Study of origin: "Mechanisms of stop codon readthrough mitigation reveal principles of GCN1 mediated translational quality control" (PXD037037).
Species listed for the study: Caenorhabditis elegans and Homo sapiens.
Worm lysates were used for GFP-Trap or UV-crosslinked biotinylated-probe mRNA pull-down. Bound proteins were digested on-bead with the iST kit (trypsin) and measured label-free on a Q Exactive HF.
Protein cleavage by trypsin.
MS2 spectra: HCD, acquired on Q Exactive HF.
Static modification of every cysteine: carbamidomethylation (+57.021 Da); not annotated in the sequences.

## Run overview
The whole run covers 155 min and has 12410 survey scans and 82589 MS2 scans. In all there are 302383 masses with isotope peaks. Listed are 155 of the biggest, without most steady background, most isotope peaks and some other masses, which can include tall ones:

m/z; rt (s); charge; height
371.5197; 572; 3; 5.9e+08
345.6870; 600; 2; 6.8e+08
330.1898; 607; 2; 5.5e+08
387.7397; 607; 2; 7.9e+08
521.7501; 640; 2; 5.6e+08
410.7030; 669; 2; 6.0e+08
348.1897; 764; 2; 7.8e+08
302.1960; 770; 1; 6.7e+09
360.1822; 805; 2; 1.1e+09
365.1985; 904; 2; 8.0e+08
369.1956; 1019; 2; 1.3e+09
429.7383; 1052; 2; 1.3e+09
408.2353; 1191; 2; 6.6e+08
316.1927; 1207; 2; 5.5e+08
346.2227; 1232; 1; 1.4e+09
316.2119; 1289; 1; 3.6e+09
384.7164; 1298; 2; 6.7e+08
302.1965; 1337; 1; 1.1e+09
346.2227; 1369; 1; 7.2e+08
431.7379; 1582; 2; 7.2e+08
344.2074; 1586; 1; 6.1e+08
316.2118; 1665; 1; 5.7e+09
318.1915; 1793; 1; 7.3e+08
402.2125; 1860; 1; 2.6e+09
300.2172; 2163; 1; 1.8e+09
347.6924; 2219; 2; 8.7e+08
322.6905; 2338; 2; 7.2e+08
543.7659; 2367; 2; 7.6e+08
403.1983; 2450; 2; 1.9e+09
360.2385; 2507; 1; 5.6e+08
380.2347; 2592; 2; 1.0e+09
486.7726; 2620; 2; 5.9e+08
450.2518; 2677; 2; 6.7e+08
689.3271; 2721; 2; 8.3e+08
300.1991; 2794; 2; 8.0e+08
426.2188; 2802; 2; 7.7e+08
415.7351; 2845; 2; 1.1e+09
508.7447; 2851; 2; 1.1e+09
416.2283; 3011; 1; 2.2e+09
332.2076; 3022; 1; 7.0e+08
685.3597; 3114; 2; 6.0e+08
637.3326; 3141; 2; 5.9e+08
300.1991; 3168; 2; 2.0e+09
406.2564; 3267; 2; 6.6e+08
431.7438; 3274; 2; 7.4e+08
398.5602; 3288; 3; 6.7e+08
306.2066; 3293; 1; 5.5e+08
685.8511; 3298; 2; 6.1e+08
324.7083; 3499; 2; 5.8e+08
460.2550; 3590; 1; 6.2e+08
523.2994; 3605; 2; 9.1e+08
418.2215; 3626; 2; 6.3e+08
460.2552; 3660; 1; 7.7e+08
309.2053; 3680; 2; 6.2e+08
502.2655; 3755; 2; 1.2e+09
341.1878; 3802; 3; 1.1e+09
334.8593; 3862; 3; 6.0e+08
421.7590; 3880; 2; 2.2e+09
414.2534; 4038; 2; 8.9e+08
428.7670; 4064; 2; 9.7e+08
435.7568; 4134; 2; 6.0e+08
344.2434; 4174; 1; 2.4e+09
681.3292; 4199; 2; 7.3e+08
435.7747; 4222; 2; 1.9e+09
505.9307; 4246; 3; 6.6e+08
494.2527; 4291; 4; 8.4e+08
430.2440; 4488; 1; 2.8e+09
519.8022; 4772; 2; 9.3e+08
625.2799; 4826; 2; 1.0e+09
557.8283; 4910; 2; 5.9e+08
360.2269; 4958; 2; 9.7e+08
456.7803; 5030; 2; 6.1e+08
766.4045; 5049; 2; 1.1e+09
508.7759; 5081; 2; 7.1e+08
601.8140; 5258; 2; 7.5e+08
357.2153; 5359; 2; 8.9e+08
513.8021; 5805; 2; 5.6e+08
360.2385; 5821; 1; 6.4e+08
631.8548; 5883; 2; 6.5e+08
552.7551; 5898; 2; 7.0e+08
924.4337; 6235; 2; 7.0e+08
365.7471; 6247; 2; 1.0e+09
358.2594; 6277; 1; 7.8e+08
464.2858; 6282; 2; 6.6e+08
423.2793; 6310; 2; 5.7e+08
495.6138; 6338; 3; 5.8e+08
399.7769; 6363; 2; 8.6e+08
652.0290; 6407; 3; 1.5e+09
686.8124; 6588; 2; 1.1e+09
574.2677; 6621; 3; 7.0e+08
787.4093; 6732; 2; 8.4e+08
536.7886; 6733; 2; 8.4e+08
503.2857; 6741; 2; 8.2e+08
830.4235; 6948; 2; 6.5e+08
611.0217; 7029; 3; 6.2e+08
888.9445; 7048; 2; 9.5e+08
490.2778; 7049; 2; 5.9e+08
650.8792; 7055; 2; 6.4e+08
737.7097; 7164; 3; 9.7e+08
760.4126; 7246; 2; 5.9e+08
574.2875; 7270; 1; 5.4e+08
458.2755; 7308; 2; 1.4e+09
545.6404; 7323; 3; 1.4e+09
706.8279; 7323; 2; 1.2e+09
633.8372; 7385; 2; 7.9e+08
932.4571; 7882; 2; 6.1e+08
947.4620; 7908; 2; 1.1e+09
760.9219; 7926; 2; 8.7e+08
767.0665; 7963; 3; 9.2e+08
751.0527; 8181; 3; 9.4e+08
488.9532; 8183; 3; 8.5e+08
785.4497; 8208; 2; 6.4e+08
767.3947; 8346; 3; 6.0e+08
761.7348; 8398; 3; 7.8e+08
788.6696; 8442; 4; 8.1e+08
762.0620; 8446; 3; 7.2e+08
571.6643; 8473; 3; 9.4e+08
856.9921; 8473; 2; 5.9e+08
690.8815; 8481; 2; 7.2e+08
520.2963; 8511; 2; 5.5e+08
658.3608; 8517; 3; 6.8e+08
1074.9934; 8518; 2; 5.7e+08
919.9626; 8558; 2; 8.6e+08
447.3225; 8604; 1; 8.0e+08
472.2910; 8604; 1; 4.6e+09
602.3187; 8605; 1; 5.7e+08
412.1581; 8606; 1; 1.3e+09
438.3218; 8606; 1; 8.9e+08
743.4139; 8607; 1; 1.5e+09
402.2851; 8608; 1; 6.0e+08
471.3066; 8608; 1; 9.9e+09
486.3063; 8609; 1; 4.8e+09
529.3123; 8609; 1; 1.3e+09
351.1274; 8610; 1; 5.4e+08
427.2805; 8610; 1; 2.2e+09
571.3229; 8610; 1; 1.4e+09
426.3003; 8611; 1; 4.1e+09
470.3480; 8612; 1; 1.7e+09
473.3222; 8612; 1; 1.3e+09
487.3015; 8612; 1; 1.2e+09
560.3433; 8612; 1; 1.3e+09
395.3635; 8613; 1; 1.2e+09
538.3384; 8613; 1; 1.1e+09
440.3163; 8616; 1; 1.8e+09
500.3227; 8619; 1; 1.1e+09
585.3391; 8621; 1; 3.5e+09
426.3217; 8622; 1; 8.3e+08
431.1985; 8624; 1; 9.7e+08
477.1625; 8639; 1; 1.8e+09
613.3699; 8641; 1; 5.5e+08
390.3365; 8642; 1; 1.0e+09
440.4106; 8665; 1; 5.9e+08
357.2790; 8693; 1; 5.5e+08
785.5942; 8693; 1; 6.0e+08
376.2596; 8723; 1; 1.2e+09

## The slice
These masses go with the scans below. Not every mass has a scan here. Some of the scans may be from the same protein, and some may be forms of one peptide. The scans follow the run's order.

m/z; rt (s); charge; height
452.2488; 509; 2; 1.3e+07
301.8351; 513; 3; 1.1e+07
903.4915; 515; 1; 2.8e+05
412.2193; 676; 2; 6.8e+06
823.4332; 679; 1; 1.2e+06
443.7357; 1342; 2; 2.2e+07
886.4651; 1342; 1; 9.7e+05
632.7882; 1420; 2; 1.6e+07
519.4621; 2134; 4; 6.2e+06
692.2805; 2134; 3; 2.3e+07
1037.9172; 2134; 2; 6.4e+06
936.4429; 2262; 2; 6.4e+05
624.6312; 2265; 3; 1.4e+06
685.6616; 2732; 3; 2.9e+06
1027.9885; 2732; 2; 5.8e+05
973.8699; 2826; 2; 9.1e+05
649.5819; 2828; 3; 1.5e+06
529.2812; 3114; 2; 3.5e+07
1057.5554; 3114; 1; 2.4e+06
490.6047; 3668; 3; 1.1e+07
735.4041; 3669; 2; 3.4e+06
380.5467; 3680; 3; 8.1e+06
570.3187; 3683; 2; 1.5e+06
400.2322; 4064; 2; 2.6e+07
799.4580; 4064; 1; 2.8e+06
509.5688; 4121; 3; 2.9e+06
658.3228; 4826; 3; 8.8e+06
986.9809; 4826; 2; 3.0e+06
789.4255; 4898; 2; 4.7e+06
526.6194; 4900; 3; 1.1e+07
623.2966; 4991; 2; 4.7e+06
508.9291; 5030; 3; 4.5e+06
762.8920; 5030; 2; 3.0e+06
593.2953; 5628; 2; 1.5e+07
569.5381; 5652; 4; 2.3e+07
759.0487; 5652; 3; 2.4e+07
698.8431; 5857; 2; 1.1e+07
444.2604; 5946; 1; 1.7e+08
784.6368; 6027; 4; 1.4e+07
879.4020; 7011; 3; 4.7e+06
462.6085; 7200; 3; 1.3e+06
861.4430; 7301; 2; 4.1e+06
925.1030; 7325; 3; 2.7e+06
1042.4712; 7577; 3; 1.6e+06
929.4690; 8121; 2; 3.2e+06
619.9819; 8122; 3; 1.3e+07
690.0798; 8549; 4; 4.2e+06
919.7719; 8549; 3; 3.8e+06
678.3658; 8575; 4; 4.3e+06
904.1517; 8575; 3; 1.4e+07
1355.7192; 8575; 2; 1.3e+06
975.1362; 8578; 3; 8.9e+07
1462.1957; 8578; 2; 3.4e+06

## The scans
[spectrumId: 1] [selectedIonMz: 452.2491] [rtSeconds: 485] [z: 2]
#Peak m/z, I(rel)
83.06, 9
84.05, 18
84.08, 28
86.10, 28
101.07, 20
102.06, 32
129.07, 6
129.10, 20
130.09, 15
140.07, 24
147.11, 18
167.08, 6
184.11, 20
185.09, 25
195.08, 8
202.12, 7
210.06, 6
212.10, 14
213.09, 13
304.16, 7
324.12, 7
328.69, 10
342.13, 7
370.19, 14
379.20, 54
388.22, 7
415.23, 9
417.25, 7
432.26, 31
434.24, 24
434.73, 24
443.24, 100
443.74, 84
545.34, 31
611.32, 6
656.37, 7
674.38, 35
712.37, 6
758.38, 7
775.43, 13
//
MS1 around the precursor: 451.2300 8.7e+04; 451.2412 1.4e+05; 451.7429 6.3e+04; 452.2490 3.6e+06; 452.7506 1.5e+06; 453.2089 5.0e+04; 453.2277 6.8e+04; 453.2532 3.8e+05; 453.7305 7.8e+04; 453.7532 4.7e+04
Peak identities:
147.11  y1
432.26  y3
545.34  y4
674.38  y5
775.43  y6
388.22  y6++
379.20  b6++
129.10  y1-H2O
130.09  y1-NH3
415.23  y3-NH3
656.37  y5-H2O
328.69  y5-H2O++
212.10  b2-H2O
213.09  b2-NH3
342.13  b3-NH3
611.32  b5-NH3
370.19  b6-H2O++
101.07  a1
202.12  a2
443.24  parent-H2O++
443.74  parent-NH3++
84.05  immonium E-H2O
84.08  immonium K-NH3
86.10  immonium L/I
102.06  immonium E
Candidate peptides:
* QTEIREK	0.99

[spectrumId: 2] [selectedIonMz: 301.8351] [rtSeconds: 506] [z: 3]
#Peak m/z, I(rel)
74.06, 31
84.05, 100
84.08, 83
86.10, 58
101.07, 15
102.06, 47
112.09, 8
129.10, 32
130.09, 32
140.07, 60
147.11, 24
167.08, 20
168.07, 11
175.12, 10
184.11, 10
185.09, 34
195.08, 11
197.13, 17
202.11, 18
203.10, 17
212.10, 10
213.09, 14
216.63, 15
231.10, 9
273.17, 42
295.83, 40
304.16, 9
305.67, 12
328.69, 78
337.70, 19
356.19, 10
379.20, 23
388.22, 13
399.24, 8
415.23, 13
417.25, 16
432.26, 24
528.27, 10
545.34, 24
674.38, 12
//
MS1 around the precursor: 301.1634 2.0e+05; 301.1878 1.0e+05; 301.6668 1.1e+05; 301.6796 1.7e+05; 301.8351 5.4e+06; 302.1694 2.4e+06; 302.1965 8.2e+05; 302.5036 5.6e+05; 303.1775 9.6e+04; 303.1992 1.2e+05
The same neutral mass as scan 1, at another charge and at about the same time. Recurring here: that scan's b6++, y1, y3, y4, y5 and y6++.
Peak identities:
147.11  y1
74.06  y1++
432.26  y3
216.63  y3++
545.34  y4
273.17  y4++
674.38  y5
337.70  y5++
388.22  y6++
379.20  b6++
129.10  y1-H2O
130.09  y1-NH3
415.23  y3-NH3
328.69  y5-H2O++
212.10  b2-H2O
213.09  b2-NH3
305.67  b5-H2O++
101.07  a1
295.83  parent-H2O+++
203.10  int. TE-CO
231.10  int. TE
399.24  int. EIR
84.05  immonium E-H2O
84.08  immonium K-NH3
86.10  immonium L/I
102.06  immonium E
112.09  immonium R-NH3
Candidate peptides:
* QTEIREK	0.99

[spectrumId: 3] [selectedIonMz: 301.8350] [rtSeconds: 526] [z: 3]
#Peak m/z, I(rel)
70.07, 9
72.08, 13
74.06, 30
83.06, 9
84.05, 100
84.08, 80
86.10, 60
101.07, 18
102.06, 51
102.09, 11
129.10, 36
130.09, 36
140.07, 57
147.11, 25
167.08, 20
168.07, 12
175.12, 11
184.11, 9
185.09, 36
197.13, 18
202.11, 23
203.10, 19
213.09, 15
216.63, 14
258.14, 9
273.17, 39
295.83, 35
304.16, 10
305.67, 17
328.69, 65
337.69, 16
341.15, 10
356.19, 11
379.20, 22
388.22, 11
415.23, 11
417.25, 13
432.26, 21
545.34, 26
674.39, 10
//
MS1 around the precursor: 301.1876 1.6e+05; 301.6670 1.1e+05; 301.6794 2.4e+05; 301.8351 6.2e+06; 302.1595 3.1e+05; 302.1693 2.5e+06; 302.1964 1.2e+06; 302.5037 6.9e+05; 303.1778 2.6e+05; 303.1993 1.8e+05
The same precursor as scan 2 and at about the same time. Shared peaks include scan 2's y1++, y3, y3++, y4, y4++, y5, y5++ and y6++.
Peak identities:
147.11  y1
74.06  y1++
432.26  y3
216.63  y3++
545.34  y4
273.17  y4++
674.39  y5
337.69  y5++
388.22  y6++
379.20  b6++
129.10  y1-H2O
130.09  y1-NH3
258.14  y2-H2O
415.23  y3-NH3
328.69  y5-H2O++
213.09  b2-NH3
341.15  b3-H2O
305.67  b5-H2O++
101.07  a1
295.83  parent-H2O+++
84.05  immonium E-H2O
84.08  immonium K-NH3
86.10  immonium L/I
102.06  immonium E
Candidate peptides:
* QTEIREK	0.99

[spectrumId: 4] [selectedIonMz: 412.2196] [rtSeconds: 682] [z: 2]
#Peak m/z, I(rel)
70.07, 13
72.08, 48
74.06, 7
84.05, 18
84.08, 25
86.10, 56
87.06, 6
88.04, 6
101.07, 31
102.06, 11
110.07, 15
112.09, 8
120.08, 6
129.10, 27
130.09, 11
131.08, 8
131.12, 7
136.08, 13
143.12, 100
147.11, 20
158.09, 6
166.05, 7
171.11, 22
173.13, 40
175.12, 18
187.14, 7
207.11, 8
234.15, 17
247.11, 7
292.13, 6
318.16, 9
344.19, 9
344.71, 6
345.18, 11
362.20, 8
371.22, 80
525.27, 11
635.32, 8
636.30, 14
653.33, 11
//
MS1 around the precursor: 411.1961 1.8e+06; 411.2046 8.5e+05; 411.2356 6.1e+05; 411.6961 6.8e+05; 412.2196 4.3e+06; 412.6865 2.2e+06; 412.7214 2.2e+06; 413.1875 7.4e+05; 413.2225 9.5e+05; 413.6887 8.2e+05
Peak identities:
147.11  y1
234.15  y2
362.20  y3
525.27  y4
653.33  y5
171.11  b2
129.10  y1-H2O
130.09  y1-NH3
344.19  y3-H2O
345.18  y3-NH3
635.32  y5-H2O
636.30  y5-NH3
318.16  y5-H2O++
143.12  a2
292.13  int. QY
72.08  immonium V
84.05  immonium Q-NH3
84.08  immonium K-NH3
101.07  immonium Q
136.08  immonium Y
Candidate peptides:
* AVQYQSK	0.95

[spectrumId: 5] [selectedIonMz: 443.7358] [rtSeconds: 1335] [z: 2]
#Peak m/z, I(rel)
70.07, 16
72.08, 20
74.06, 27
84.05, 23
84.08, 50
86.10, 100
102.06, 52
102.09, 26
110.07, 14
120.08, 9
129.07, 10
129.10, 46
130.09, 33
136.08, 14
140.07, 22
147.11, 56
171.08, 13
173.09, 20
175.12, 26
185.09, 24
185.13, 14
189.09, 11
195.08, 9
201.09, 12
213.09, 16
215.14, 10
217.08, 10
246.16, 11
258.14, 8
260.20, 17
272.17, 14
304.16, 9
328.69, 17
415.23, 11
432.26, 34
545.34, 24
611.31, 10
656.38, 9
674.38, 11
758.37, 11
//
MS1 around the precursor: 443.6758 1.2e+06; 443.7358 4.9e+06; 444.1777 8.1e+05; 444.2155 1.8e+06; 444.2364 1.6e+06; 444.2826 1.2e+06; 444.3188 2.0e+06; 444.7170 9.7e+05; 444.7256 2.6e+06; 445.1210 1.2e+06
Relative to scan 3, this peptide measures about 17.03 Da lighter. Shared peaks include that scan's y1, y3, y4 and y5.
Peak identities:
147.11  y1
432.26  y3
545.34  y4
674.38  y5
213.09  b2
611.31  b5
129.10  y1-H2O
130.09  y1-NH3
258.14  y2-H2O
415.23  y3-NH3
656.38  y5-H2O
328.69  y5-H2O++
195.08  b2-H2O
84.05  a1
185.09  a2
74.06  immonium T
84.08  immonium K-NH3
86.10  immonium L/I
102.06  immonium E
Candidate peptides:
* [Gln->pyro-Glu]-QTEIREK	0.99

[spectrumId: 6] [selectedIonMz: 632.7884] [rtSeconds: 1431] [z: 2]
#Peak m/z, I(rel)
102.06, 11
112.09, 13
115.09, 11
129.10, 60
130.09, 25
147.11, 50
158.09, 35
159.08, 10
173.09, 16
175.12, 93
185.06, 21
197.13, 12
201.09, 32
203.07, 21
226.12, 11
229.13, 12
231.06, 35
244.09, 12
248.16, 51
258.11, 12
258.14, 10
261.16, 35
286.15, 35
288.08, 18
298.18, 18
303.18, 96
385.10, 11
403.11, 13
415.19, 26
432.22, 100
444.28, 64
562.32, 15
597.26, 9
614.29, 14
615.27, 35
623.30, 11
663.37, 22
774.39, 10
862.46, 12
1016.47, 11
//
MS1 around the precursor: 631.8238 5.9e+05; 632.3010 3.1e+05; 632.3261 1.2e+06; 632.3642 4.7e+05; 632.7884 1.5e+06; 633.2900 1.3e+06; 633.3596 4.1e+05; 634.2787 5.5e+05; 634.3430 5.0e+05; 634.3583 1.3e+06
Peak identities:
147.11  y1
261.16  y2
562.32  y5
663.37  y6
862.46  y8
231.06  b2
288.08  b3
403.11  b4
129.10  y1-H2O
130.09  y1-NH3
774.39  y7-NH3
385.10  b4-H2O
203.07  a2
244.09  int. GDA
Candidate peptides:
* DDGDAQTSTLNK	0.99

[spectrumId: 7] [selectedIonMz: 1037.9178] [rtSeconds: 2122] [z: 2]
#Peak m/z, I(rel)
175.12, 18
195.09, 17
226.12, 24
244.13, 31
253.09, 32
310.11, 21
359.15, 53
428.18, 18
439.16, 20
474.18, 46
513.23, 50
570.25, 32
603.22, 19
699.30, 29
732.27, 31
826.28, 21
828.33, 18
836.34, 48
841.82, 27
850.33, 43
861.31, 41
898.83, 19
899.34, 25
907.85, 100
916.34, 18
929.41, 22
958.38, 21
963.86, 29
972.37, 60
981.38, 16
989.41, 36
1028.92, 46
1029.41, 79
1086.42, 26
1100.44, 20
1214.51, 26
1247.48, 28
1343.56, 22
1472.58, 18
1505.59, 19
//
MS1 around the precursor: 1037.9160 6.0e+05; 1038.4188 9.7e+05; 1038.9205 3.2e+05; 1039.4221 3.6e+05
Peak identities:
513.23  y4
570.25  y5
699.30  y6
828.33  y7
1086.42  y9
1214.51  y10
1343.56  y11
1472.58  y12
916.34  y15++
244.13  b2
359.15  b3
474.18  b4
603.22  b5
732.27  b6
861.31  b7
989.41  b8
1247.48  b10
1505.59  b12
850.33  b14++
907.85  b15++
972.37  b16++
226.12  b2-H2O
1100.44  b9-H2O
841.82  b14-NH3++
898.83  b15-H2O++
899.34  b15-NH3++
963.86  b16-NH3++
1028.92  parent-H2O++
1029.41  parent-NH3++
195.09  int. GH
253.09  int. HD
310.11  int. GHD
439.16  int. EGHD
Candidate peptides:
* KDDDEEEKEEEEGHDEL	0.99

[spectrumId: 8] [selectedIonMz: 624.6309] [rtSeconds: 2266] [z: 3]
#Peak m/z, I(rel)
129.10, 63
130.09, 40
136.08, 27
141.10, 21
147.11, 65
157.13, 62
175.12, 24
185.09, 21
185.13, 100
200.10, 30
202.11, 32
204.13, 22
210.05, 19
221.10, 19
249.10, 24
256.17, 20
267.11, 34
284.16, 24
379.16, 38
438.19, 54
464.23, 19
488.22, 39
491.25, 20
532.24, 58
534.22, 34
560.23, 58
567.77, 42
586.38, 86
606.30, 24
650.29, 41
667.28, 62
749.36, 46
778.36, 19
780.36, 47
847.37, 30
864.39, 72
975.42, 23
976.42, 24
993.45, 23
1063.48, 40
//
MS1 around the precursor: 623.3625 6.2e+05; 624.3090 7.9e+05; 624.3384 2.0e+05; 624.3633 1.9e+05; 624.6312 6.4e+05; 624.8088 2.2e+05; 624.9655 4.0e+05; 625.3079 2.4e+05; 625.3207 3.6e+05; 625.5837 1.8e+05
Peak identities:
147.11  y1
491.25  y4
778.36  y7
993.45  y9
667.28  b6
780.36  b7
129.10  y1-H2O
130.09  y1-NH3
975.42  y9-H2O
976.42  y9-NH3
488.22  y9-H2O++
Candidate peptides:
* ESHANQLVQSSAEETNK	0.90

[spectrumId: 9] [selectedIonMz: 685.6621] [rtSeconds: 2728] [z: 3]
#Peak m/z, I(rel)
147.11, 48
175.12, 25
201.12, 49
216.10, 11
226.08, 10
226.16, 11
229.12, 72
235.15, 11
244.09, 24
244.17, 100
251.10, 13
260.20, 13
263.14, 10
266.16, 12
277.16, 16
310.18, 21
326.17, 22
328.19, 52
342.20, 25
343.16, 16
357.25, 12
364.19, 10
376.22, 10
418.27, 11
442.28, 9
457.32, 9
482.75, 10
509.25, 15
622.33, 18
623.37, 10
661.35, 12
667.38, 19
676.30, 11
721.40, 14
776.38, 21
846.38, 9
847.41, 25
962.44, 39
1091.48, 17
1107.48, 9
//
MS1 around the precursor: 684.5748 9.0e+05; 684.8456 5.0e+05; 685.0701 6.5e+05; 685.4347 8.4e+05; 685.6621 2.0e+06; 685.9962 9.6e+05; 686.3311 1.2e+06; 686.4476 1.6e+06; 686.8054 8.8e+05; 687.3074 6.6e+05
Peak identities:
147.11  y1
260.20  y2
418.27  y4
661.35  y6
776.38  y7
847.41  y8
962.44  y9
1091.48  y10
266.16  b2
509.25  b4
622.33  b5
721.40  b6
482.75  b8++
201.12  y4-NH3++
328.19  int. DIV
343.16  int. VNE
Candidate peptides:
* KHQDIVNEEDADENASIK	0.99

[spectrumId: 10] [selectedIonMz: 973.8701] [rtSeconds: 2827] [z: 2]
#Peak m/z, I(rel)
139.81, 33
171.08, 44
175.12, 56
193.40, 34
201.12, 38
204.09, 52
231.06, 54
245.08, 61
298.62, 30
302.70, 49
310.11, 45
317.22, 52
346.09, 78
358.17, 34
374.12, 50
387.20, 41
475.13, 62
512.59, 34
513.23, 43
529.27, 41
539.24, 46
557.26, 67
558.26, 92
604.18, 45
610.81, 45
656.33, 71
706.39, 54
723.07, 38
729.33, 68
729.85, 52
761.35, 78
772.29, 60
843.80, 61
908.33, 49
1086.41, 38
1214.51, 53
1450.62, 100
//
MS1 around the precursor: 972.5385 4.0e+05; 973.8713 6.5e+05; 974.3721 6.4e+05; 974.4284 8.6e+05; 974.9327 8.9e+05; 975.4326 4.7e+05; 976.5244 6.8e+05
Relative to scan 7, this peptide measures about 128.10 Da lighter. Recurring here: that scan's y4, y9 and y10. Moved by the same mass, divided by the ion's charge: that scan's b3 to 231.06 (b2 here), b4 to 346.09 (b3 here), b5 to 475.13 (b4 here), b6 to 604.18 (b5 here), b15++ to 843.80 (b14++ here).
Peak identities:
513.23  y4
1086.41  y9
1214.51  y10
231.06  b2
346.09  b3
475.13  b4
604.18  b5
843.80  b14++
908.33  b15++
310.11  int. GHD
374.12  int. DEE
Candidate peptides:
* DDDEEEKEEEEGHDEL	0.99

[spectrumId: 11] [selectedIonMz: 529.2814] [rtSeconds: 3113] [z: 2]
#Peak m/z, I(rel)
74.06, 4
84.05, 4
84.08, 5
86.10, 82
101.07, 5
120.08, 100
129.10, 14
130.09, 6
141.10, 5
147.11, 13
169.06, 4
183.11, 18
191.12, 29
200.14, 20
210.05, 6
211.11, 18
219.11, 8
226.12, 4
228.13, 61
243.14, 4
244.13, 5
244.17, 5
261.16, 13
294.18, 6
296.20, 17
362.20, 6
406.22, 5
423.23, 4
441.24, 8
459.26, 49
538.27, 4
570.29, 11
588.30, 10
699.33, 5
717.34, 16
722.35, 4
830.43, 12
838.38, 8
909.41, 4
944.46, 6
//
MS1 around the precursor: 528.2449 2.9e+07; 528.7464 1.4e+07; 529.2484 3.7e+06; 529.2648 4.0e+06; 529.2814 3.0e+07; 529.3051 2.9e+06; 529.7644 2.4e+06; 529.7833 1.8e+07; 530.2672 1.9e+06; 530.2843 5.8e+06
Peak identities:
147.11  y1
261.16  y2
362.20  y3
459.26  y4
588.30  y5
717.34  y6
830.43  y7
944.46  y8
228.13  b2
129.10  y1-H2O
130.09  y1-NH3
244.13  y2-NH3
441.24  y4-H2O
570.29  y5-H2O
699.33  y6-H2O
211.11  b2-NH3
200.14  a2
243.14  int. IE
74.06  immonium T
84.05  immonium E-H2O
84.08  immonium K-NH3
86.10  immonium L/I
Candidate peptides:
* LNIEEPTNK	0.99

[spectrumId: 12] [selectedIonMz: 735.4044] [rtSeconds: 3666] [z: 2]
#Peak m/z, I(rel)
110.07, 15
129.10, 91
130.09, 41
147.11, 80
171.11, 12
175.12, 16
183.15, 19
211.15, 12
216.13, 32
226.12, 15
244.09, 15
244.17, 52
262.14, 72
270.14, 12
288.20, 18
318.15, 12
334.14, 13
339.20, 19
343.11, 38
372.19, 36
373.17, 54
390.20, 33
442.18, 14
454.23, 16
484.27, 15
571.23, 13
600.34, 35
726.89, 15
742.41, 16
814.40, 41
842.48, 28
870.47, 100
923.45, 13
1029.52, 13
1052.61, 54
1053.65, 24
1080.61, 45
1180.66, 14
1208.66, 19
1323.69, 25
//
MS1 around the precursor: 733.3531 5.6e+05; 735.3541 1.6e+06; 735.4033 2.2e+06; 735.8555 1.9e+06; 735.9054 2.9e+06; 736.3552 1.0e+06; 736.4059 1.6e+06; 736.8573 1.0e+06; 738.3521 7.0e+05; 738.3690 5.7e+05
Peak identities:
147.11  y1
262.14  y2
390.20  y3
600.34  y5
742.41  b6
870.47  b8
484.27  b9++
1080.61  b10
1208.66  b11
1323.69  b12
129.10  y1-H2O
130.09  y1-NH3
372.19  y3-H2O
373.17  y3-NH3
842.48  a8
1052.61  a10
726.89  parent-NH3++
183.15  int. PI-CO
211.15  int. PI
226.12  int. GAP
244.09  int. QD
339.20  int. PIQ
454.23  int. PIQD
Candidate peptides:
* LTERLEGAPIQDK	0.99

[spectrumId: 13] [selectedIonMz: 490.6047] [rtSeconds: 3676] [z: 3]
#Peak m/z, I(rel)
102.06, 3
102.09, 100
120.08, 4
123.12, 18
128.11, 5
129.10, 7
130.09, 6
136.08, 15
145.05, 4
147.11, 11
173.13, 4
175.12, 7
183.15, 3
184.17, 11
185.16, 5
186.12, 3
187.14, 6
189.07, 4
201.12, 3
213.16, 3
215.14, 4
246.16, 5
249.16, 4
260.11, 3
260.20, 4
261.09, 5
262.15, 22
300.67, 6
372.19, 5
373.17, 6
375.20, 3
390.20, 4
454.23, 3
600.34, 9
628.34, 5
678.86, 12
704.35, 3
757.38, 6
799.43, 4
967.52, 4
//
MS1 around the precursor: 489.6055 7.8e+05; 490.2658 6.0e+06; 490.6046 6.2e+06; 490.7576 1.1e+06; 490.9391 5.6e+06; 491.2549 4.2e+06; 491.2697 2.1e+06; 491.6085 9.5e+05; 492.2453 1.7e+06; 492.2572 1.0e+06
Same neutral mass as scan 12, at another charge and at about the same time. Recurring here: scan 12's y1, y3 and y5.
Peak identities:
147.11  y1
390.20  y3
600.34  y5
300.67  y5++
628.34  y11++
678.86  y12++
215.14  b2
799.43  b7
967.52  b9
129.10  y1-H2O
130.09  y1-NH3
372.19  y3-H2O
373.17  y3-NH3
187.14  a2
454.23  int. PIQD
102.06  immonium E
Candidate peptides:
* LTERLEGAPIQDK	0.99

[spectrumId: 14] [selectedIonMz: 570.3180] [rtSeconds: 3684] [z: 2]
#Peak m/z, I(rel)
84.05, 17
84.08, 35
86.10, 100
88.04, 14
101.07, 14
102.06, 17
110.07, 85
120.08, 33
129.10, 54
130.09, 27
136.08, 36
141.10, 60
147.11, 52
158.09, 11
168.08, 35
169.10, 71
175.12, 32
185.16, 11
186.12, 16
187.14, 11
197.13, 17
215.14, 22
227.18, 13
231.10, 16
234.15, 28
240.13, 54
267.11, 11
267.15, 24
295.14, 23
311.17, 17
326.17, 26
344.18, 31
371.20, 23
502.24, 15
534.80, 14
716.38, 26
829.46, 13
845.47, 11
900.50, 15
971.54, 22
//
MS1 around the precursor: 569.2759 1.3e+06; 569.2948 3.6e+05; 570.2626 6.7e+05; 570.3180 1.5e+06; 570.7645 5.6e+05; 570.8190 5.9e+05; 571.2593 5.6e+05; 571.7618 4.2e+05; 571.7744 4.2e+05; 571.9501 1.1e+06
Peak identities:
147.11  y1
234.15  y2
371.20  y3
502.24  y4
716.38  y6
829.46  y7
900.50  y8
971.54  y9
534.80  y10++
169.10  b2
240.13  b3
311.17  b4
129.10  y1-H2O
130.09  y1-NH3
141.10  a2
187.14  int. IT-CO
197.13  int. IT-H2O
215.14  int. IT
84.08  immonium K-NH3
86.10  immonium L/I
110.07  immonium H
Candidate peptides:
* APAAITLMHSK	0.99

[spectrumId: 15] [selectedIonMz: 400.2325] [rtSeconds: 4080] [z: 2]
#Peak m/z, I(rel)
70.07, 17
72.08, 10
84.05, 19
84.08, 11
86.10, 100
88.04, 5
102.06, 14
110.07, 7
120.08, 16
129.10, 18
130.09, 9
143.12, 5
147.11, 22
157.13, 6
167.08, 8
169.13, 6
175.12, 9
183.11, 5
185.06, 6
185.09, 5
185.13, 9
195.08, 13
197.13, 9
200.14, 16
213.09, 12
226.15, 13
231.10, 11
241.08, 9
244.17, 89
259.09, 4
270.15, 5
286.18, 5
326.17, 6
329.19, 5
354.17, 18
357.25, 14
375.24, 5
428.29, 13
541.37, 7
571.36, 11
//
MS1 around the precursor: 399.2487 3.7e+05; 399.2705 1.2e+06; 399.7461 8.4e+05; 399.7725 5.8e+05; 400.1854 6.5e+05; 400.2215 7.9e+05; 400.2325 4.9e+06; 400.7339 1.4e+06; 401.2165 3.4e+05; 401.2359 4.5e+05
Peak identities:
147.11  y1
244.17  y2
357.25  y3
428.29  y4
541.37  y5
259.09  b2
129.10  y1-H2O
130.09  y1-NH3
226.15  y2-H2O
241.08  b2-H2O
354.17  b3-H2O
102.06  a1
231.10  a2
157.13  int. LA-CO
185.13  int. LA
70.07  immonium P
84.05  immonium E-H2O
84.08  immonium K-NH3
86.10  immonium L/I
Candidate peptides:
* EELALPK	0.98

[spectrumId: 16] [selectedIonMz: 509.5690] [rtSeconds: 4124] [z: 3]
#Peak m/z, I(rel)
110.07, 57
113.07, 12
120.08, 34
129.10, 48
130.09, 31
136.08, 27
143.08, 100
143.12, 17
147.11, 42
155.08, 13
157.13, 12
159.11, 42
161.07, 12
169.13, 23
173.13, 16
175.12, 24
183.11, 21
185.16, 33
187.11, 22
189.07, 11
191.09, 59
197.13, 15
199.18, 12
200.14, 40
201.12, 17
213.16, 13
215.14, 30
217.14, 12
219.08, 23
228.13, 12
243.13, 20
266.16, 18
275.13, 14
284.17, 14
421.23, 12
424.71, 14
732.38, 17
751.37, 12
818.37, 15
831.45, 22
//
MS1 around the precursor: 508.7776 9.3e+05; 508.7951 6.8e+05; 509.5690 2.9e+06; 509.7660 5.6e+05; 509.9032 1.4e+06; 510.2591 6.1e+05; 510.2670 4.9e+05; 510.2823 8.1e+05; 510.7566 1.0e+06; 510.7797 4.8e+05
Peak identities:
147.11  y1
284.17  y2
421.23  y3
818.37  y6
219.08  b2
129.10  y1-H2O
130.09  y1-NH3
191.09  a2
110.07  immonium H
120.08  immonium F
Candidate peptides:
* SMIETFMEHHHK	0.90

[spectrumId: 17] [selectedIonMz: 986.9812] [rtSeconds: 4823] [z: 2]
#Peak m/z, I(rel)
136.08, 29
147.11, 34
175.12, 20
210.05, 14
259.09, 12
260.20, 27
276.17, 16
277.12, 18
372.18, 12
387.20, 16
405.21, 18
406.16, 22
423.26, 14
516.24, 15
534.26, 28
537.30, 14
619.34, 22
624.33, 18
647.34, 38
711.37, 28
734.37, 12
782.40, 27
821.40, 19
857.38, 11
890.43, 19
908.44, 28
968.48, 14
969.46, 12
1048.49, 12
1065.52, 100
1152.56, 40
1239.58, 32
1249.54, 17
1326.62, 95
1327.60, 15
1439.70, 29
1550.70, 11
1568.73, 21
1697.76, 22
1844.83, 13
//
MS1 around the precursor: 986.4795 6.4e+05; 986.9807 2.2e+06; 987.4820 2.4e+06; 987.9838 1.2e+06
Peak identities:
147.11  y1
260.20  y2
423.26  y3
537.30  y4
624.33  y5
711.37  y6
782.40  y7
968.48  y9
1065.52  y10
1152.56  y11
1239.58  y12
1326.62  y13
1439.70  y14
1568.73  y15
1697.76  y16
1844.83  y17
276.17  b2
405.21  b3
534.26  b4
647.34  b5
734.37  b6
821.40  b7
908.44  b8
1550.70  b15
857.38  b16++
1048.49  y10-NH3
387.20  b3-H2O
516.24  b4-H2O
890.43  b8-H2O
619.34  a5
259.09  int. EE
277.12  int. FE
372.18  int. EEI
406.16  int. FEE
136.08  immonium Y
Candidate peptides:
* KFEEISSSPGEASSNYLK	0.99

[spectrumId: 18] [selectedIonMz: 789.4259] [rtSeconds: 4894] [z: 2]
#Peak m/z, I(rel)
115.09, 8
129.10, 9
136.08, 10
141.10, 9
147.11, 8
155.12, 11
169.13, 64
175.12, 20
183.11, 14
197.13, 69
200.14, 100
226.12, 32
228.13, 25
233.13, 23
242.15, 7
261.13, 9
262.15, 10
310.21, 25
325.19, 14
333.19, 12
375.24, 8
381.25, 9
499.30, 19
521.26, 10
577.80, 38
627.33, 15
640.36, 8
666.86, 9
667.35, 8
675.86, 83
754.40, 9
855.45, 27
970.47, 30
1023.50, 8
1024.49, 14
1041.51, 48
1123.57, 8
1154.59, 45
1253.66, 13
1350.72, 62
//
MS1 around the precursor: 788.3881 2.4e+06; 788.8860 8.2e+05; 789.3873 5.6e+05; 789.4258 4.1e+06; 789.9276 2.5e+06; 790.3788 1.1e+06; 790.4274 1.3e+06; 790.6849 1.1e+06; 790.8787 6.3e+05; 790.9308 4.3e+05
Peak identities:
175.12  y1
262.15  y2
375.24  y3
640.36  y5
754.40  y6
855.45  y7
970.47  y8
1041.51  y9
521.26  y9++
1154.59  y10
577.80  y10++
1253.66  y11
627.33  y11++
1350.72  y12
675.86  y12++
228.13  b2
325.19  b3
1023.50  y9-H2O
666.86  y12-H2O++
667.35  y12-NH3++
200.14  a2
169.13  int. PV-CO
197.13  int. PV
242.15  int. QI
310.21  int. IPV
381.25  int. PVLA
Candidate peptides:
* NIPVLADTNHQISR	0.99

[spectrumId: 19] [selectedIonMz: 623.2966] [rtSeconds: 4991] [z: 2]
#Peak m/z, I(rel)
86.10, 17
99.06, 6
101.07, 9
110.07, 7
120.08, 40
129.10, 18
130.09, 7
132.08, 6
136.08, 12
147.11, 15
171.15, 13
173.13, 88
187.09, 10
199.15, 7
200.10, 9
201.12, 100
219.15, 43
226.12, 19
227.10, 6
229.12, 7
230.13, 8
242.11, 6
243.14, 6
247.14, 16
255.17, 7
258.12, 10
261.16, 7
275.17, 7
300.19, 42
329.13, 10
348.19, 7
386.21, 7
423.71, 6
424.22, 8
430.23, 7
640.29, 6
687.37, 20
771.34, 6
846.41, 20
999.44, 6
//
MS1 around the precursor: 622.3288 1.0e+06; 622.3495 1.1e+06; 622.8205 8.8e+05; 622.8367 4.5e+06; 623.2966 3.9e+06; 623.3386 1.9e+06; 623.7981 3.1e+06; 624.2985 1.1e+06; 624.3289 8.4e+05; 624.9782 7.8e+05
Peak identities:
147.11  y1
261.16  y2
424.22  y3
640.29  y5
771.34  y6
999.44  y8
247.14  b2
129.10  y1-H2O
130.09  y1-NH3
243.14  y2-H2O
219.15  a2
348.19  a3
120.08  immonium F
136.08  immonium Y
Candidate peptides:
* FVEVMTDYNK	0.99

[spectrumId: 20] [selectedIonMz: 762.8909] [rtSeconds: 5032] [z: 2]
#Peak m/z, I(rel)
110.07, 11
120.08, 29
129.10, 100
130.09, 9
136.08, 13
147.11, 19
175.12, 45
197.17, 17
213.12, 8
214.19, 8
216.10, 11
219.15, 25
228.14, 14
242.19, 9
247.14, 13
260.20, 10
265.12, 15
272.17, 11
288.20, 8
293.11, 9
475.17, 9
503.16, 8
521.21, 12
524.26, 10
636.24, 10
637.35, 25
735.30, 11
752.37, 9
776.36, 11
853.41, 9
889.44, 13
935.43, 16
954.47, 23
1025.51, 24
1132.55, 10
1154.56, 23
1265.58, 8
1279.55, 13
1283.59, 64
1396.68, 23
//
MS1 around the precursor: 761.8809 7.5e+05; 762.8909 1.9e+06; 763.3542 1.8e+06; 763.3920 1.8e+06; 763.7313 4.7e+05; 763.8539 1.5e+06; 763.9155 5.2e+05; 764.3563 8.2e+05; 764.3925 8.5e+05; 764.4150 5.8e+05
Peak identities:
175.12  y1
524.26  y3
637.35  y4
752.37  y5
853.41  y6
954.47  y7
1025.51  y8
1154.56  y9
1283.59  y10
1396.68  y11
242.19  b2
1265.58  y10-H2O
214.19  a2
136.08  immonium Y
Candidate peptides:
* KIEEATTDIYWR	0.99

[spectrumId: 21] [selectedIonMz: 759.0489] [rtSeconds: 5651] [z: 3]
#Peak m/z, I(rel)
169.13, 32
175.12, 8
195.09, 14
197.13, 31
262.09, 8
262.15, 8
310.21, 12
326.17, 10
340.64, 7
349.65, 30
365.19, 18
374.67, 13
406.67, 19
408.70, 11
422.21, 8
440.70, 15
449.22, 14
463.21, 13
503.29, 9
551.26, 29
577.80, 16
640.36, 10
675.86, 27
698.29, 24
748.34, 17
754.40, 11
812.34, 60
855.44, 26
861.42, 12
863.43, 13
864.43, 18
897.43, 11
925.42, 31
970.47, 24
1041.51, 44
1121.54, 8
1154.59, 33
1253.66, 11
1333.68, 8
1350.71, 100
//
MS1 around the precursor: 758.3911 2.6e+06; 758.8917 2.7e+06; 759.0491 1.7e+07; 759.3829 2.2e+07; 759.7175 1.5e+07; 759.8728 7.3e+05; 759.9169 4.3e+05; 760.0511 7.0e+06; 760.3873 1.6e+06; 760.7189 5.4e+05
Relative to scan 18, this peptide measures about 697.29 Da heavier. Shared peaks include scan 18's y7, y8, y9, y10, y10++, y11, y12 and y12++. Shifted by that mass: that scan's b2 to 925.42 (b9 here).
Peak identities:
175.12  y1
262.15  y2
503.29  y4
640.36  y5
754.40  y6
855.44  y7
970.47  y8
1041.51  y9
1154.59  y10
577.80  y10++
1253.66  y11
1350.71  y12
675.86  y12++
195.09  b2
365.19  b4
422.21  b5
551.26  b6
698.29  b7
349.65  b7++
812.34  b8
406.67  b8++
925.42  b9
463.21  b9++
1121.54  b11
1333.68  y12-NH3
340.64  b7-H2O++
748.34  b8-CH4SO
861.42  b9-CH4SO
897.43  a9
169.13  int. PV-CO
197.13  int. PV
262.09  int. M[Oxidation]N
310.21  int. IPV
Candidate peptides:
* HGGLGEM[Oxidation]NIPVLADTNHQISR	0.99

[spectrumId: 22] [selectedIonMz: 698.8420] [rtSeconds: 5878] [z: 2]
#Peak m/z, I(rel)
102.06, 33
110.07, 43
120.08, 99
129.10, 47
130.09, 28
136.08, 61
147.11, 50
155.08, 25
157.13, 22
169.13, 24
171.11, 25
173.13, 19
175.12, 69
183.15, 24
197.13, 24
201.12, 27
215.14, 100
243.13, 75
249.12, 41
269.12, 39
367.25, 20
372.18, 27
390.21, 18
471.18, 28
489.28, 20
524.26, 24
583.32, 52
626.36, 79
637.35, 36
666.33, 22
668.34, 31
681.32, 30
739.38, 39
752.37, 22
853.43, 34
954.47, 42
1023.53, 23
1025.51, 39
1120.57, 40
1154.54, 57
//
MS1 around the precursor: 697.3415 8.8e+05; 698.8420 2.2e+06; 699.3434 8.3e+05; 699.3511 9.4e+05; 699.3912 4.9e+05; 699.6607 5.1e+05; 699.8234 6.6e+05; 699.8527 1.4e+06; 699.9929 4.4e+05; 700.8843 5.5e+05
Against scan 20, this peptide measures about 128.10 Da lighter. Shared peaks include scan 20's y1, y3, y4, y5, y6, y7, y8 and y9.
Peak identities:
175.12  y1
524.26  y3
637.35  y4
752.37  y5
853.43  y6
954.47  y7
1025.51  y8
1154.54  y9
243.13  b2
372.18  b3
215.14  a2
102.06  immonium E
136.08  immonium Y
Candidate peptides:
* IEEATTDIYWR	0.99

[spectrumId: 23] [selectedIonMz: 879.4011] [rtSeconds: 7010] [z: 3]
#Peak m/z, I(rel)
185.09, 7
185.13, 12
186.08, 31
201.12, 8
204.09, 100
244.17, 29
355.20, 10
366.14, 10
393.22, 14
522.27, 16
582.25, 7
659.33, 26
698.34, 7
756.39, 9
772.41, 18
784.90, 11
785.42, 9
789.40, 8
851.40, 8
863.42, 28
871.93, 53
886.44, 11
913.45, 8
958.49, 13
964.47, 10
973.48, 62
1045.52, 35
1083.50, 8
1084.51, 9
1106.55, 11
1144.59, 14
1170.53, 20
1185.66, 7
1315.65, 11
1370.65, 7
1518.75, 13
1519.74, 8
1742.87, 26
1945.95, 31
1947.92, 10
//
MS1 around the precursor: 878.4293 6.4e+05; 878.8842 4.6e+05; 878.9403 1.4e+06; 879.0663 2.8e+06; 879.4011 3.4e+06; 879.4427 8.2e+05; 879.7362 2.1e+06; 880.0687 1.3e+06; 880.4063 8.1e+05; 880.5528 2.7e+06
Peak identities:
393.22  y3
522.27  y4
659.33  y5
772.41  y6
958.49  y7
1045.52  y8
1144.59  y9
1315.65  y11
756.39  y13++
784.90  y14++
698.34  b8
582.25  b7-NH3
186.08  oxonium HexNAc-H2O
204.09  oxonium HexNAc
366.14  oxonium HexHexNAc
871.93  Y0++
973.48  Y1++
1742.87  Y0
1945.95  Y1
Candidate peptides:
* SSGPVGN[Glycan:HexNAc2Hex3]VSWLHEAFR isolated at M+1	0.90

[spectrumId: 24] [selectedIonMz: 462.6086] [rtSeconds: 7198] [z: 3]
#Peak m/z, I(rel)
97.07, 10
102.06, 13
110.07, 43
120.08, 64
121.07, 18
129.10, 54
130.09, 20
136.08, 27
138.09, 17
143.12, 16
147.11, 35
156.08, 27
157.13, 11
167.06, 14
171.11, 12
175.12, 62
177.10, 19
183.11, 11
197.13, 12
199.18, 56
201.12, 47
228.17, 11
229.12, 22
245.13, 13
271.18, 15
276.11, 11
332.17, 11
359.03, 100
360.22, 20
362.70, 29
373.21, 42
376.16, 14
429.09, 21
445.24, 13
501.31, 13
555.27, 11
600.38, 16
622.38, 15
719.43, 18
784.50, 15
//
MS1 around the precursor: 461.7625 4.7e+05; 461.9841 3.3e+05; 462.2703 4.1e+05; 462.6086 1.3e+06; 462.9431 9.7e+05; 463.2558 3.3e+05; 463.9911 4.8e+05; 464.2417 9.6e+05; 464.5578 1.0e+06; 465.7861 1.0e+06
Peak identities:
147.11  y1
373.21  y3
501.31  y4
600.38  y5
784.50  y7
129.10  y1-H2O
130.09  y1-NH3
199.18  a2
102.06  immonium E
Candidate peptides:
* LLDLM[Oxidation]AIVKPEK	0.90

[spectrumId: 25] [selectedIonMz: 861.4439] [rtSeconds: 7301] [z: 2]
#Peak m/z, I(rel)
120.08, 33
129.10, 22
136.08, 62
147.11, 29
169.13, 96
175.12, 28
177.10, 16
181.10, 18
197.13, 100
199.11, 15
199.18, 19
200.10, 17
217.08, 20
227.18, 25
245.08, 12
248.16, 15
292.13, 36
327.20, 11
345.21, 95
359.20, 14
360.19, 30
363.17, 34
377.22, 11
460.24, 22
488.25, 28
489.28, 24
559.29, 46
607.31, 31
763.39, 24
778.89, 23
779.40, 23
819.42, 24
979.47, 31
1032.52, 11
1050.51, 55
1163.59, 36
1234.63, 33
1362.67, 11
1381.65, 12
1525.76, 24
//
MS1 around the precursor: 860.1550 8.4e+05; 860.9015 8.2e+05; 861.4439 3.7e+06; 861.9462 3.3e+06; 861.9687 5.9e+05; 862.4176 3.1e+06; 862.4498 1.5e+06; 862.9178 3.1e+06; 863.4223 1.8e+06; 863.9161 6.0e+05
Peak identities: no ion series assigned
Candidate peptides: unassigned

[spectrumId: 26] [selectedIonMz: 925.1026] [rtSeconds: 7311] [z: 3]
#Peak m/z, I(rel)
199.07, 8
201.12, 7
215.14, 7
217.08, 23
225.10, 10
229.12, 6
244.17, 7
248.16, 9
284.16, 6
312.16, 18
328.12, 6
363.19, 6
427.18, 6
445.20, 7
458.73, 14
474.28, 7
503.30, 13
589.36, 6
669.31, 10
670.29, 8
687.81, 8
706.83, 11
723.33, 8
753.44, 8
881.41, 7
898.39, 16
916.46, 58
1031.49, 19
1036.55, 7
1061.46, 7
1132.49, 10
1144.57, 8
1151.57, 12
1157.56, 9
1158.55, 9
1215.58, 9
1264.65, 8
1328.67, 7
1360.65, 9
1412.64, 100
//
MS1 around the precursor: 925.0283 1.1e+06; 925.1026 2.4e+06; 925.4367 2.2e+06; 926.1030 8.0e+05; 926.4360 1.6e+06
Peak identities:
503.30  y4
753.44  y6
1215.58  y10
1328.67  y11
225.10  b2
670.29  b6
898.39  b8
1061.46  b9
1132.49  b10
687.81  b12++
723.33  b13++
1036.55  y9-CH4SO
1151.57  y20-NH3++
Candidate peptides:
* HSTEQSLDYANQAIDAM[Oxidation]EHILQSR	0.90

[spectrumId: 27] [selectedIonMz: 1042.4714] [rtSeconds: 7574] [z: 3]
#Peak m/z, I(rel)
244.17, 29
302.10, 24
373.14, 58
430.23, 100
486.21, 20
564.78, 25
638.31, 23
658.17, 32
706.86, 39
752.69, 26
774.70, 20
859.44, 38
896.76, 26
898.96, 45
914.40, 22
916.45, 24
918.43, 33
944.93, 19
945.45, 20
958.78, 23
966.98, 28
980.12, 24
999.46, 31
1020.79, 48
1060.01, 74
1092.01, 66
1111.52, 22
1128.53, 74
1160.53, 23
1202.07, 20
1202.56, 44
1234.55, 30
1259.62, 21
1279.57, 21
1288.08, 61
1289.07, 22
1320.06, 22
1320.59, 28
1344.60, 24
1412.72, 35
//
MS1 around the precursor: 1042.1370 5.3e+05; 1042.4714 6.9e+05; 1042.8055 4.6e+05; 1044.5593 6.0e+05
Peak identities:
859.44  y7
430.23  y7++
564.78  y10++
638.31  y11++
1092.01  y19++
1160.53  y20++
373.14  b4
486.21  b5
1111.52  y10-NH3
1060.01  y19-CH4SO++
1128.53  y20-CH4SO++
1020.79  parent-CH4SO+++
302.10  int. DAD
Candidate peptides:
* ADADLGDFHGETPYNVM[Oxidation]FGPDICGPTRR isolated at M+1	0.70
* ADADLGDFHGETP[Oxidation]YNVMFGPDICGPTRR isolated at M+1	0.20

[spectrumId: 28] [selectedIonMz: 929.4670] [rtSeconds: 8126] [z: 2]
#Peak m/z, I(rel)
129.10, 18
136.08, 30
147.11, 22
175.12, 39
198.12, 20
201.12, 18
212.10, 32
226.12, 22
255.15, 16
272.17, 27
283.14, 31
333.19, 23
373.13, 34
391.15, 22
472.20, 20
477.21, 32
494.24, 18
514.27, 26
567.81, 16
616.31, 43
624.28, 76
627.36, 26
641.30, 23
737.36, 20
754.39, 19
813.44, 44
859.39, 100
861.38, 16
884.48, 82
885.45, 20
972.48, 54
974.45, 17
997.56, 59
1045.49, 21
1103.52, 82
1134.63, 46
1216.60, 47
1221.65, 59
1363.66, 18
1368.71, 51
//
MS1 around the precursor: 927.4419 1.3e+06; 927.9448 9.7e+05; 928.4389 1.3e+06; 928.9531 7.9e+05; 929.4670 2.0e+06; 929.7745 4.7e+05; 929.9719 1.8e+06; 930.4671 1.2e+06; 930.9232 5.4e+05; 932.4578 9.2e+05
Peak identities:
175.12  y1
272.17  y2
514.27  y4
627.36  y5
813.44  y6
884.48  y7
997.56  y8
1134.63  y9
567.81  y9++
1221.65  y10
1368.71  y11
391.15  b4
861.38  b8
974.45  b9
1045.49  b10
255.15  y2-NH3
373.13  b4-H2O
472.20  b5-H2O
198.12  int. QP-CO
226.12  int. QP
Candidate peptides:
* STDSVFSHLAWINQPR	0.99

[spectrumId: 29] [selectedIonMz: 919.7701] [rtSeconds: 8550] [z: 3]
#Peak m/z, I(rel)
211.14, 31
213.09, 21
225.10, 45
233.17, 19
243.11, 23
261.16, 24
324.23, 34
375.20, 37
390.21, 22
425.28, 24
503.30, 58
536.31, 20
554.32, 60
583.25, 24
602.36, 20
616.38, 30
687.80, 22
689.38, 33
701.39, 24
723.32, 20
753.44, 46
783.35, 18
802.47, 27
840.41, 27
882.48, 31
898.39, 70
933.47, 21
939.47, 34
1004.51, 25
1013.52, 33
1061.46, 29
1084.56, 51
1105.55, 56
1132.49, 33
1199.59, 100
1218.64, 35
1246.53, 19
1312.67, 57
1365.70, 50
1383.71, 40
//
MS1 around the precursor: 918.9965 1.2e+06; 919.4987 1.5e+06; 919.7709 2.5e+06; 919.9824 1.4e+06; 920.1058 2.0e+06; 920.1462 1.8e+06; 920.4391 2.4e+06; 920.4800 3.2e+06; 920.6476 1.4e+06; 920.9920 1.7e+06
Relative to scan 26, the neutral mass is about 16.00 Da lighter. The peaks in common include scan 26's b2, b8, b9, b10, b12++, b13++, y4 and y6. Shifted by that mass: that scan's y10 to 1199.59, y11 to 1312.67.
Peak identities:
390.21  y3
503.30  y4
616.38  y5
753.44  y6
882.48  y7
1013.52  y8
1084.56  y9
1199.59  y10
1312.67  y11
1383.71  y12
225.10  b2
583.25  b5
898.39  b8
1061.46  b9
1132.49  b10
1246.53  b11
687.80  b12++
723.32  b13++
1365.70  y12-H2O
840.41  y15-NH3++
243.11  int. NQ
Candidate peptides:
* HSTEQSLDYANQAIDAMEHILQSR	0.99

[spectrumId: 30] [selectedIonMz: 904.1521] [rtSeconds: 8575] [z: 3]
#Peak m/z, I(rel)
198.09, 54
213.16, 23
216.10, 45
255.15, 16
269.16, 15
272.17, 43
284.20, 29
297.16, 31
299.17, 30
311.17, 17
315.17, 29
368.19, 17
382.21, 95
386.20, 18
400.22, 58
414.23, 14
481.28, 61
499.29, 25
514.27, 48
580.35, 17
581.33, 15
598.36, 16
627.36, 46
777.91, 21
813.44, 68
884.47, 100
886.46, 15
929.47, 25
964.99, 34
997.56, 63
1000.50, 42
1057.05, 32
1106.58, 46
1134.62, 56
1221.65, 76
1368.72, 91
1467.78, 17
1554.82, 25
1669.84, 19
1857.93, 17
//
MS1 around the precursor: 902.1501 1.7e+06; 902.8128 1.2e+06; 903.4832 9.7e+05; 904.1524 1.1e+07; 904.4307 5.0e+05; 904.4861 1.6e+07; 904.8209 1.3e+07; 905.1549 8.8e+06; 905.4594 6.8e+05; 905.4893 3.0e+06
Against scan 28, the neutral mass is about 852.52 Da heavier. The peaks in common include scan 28's y4, y5, y6, y7, y8, y9, y10 and y11.
Peak identities:
272.17  y2
514.27  y4
627.36  y5
813.44  y6
884.47  y7
997.56  y8
1134.62  y9
1221.65  y10
1368.72  y11
1467.78  y12
1554.82  y13
777.91  y13++
1669.84  y14
1857.93  y16
929.47  y16++
964.99  y17++
1000.50  y18++
1057.05  y19++
1106.58  y20++
299.17  b3
400.22  b4
499.29  b5
598.36  b6
255.15  y2-NH3
382.21  b4-H2O
481.28  b5-H2O
580.35  b6-H2O
581.33  b6-NH3
198.09  int. NT-H2O
213.16  int. VL
216.10  int. NT
284.20  int. VLA
297.16  int. NTV-H2O
315.17  int. NTV
414.23  int. NTVV
Candidate peptides:
* AINTVVLAASTDSVFSHLAWINQPR	0.99

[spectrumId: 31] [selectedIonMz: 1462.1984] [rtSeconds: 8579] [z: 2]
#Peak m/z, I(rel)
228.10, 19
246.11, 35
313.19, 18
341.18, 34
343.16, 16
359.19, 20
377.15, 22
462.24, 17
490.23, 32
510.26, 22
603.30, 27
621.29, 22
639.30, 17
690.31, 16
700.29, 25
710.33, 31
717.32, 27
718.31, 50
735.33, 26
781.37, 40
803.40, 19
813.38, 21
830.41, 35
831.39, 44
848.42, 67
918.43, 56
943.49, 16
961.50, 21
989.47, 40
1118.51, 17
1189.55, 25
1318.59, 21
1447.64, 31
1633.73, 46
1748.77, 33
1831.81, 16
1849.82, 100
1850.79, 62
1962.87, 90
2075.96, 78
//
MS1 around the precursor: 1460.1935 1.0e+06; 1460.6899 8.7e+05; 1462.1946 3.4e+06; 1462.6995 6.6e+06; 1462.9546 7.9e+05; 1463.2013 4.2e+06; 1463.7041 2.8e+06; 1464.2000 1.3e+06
Peak identities:
510.26  y4
639.30  y5
710.33  y6
781.37  y7
918.43  y8
989.47  y9
1118.51  y10
1189.55  y11
1318.59  y12
1447.64  y13
1633.73  y15
1748.77  y16
1849.82  y17
246.11  b3
359.19  b4
621.29  b6
735.33  b7
848.42  b8
961.50  b9
1831.81  y17-H2O
228.10  b3-H2O
341.18  b4-H2O
717.32  b7-H2O
718.31  b7-NH3
830.41  b8-H2O
831.39  b8-NH3
943.49  b9-H2O
343.16  int. DNI
377.15  int. FDN
490.23  int. IFDN
Candidate peptides:
* SGTIFDNIIITDSVEEAEAHAAETFDK	0.99

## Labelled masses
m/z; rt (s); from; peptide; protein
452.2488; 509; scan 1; QTEIREK; rpl-11.1 (or a close relative)
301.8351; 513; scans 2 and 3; QTEIREK; rpl-11.1 (or a close relative)
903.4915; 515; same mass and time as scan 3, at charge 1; QTEIREK; rpl-11.1 (or a close relative)
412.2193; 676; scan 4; AVQYQSK; unc-64
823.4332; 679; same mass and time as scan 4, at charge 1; AVQYQSK; unc-64
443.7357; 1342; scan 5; [Gln->pyro-Glu]-QTEIREK; rpl-11.1 (or a close relative)
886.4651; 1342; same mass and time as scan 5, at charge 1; [Gln->pyro-Glu]-QTEIREK; rpl-11.1 (or a close relative)
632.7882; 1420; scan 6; DDGDAQTSTLNK; AC3.5
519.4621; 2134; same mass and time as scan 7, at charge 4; KDDDEEEKEEEEGHDEL; crt-1
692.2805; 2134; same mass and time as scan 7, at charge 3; KDDDEEEKEEEEGHDEL; crt-1
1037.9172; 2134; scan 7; KDDDEEEKEEEEGHDEL; crt-1
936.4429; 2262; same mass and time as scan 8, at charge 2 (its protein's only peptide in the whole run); ESHANQLVQSSAEETNK; hipr-1 (rests on one peptide)
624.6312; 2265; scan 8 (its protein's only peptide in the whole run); ESHANQLVQSSAEETNK; hipr-1 (rests on one peptide)
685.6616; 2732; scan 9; KHQDIVNEEDADENASIK; AC3.5
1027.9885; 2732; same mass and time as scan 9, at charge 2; KHQDIVNEEDADENASIK; AC3.5
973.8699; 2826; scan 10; DDDEEEKEEEEGHDEL; crt-1
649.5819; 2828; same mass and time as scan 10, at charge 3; DDDEEEKEEEEGHDEL; crt-1
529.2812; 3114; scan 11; LNIEEPTNK; AC3.5
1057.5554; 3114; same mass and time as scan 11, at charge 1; LNIEEPTNK; AC3.5
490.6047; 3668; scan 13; LTERLEGAPIQDK; AC3.5
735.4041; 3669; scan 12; LTERLEGAPIQDK; AC3.5
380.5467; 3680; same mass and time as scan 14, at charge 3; APAAITLMHSK; AC3.5
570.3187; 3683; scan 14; APAAITLMHSK; AC3.5
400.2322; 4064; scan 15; EELALPK; AC3.5 (or a close relative)
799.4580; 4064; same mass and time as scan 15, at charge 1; EELALPK; AC3.5 (or a close relative)
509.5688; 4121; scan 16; SMIETFMEHHHK; AC3.5
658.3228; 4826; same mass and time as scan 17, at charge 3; KFEEISSSPGEASSNYLK; AC3.5
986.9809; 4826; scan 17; KFEEISSSPGEASSNYLK; AC3.5
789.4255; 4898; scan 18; NIPVLADTNHQISR; prdx-2
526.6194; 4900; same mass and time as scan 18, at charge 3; NIPVLADTNHQISR; prdx-2
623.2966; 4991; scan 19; FVEVMTDYNK; unc-64
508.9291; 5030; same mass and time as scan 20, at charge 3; KIEEATTDIYWR; AC3.5
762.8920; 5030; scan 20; KIEEATTDIYWR; AC3.5
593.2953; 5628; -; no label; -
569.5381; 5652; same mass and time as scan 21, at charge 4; HGGLGEM[Oxidation]NIPVLADTNHQISR; prdx-2
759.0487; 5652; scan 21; HGGLGEM[Oxidation]NIPVLADTNHQISR; prdx-2
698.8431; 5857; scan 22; IEEATTDIYWR; AC3.5
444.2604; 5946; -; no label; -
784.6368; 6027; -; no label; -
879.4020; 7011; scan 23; SSGPVGN[Glycan:HexNAc2Hex3]VSWLHEAFR isolated at M+1; AC3.5
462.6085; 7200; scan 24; LLDLM[Oxidation]AIVKPEK; AC3.5
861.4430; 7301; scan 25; no label; -
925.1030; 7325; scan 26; HSTEQSLDYANQAIDAM[Oxidation]EHILQSR; AC3.5
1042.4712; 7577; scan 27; ADADLGDFHGETPYNVM[Oxidation]FGPDICGPTRR isolated at M+1 (site uncertain); crt-1
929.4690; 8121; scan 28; STDSVFSHLAWINQPR; prdx-2
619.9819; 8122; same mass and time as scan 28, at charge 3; STDSVFSHLAWINQPR; prdx-2
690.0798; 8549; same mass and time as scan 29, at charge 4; HSTEQSLDYANQAIDAMEHILQSR; AC3.5
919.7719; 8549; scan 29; HSTEQSLDYANQAIDAMEHILQSR; AC3.5
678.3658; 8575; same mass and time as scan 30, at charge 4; AINTVVLAASTDSVFSHLAWINQPR; prdx-2
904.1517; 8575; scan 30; AINTVVLAASTDSVFSHLAWINQPR; prdx-2
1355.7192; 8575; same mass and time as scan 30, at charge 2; AINTVVLAASTDSVFSHLAWINQPR; prdx-2
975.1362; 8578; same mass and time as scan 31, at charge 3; SGTIFDNIIITDSVEEAEAHAAETFDK; crt-1
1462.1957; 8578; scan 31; SGTIFDNIIITDSVEEAEAHAAETFDK; crt-1

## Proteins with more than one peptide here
- Scans 4 and 19: 2 peptides of Syntaxin-1A homolog (unc-64, O16000). These scans cover residues 128-137 and 255-261 of its 291 residues.
- Scans 6, 9, 11, 12, 13, 14, 15, 16, 17, 20, 22, 23, 24, 26 and 29: 13 peptides of Aminopeptidase-like protein AC3.5 (AC3.5, Q17405). These scans cover residues 130-147, 152-158, 186-194, 350-360, 374-385, 419-442, 704-719, 813-825, 837-854, 861-872, 1026-1037 and 1048-1059 of its 1090 residues. 1 of the peptides could also come from a close relative.
- Scans 7, 10, 27 and 31: 4 peptides of Calreticulin (crt-1, P27798). These scans cover residues 111-138, 318-344 and 379-395 of its 395 residues.
- Scans 18, 21, 28 and 30: 4 peptides of Peroxiredoxin prdx-2 (prdx-2, A0A0K3AUJ9). These scans cover residues 71-95 and 97-117 of its 201 residues.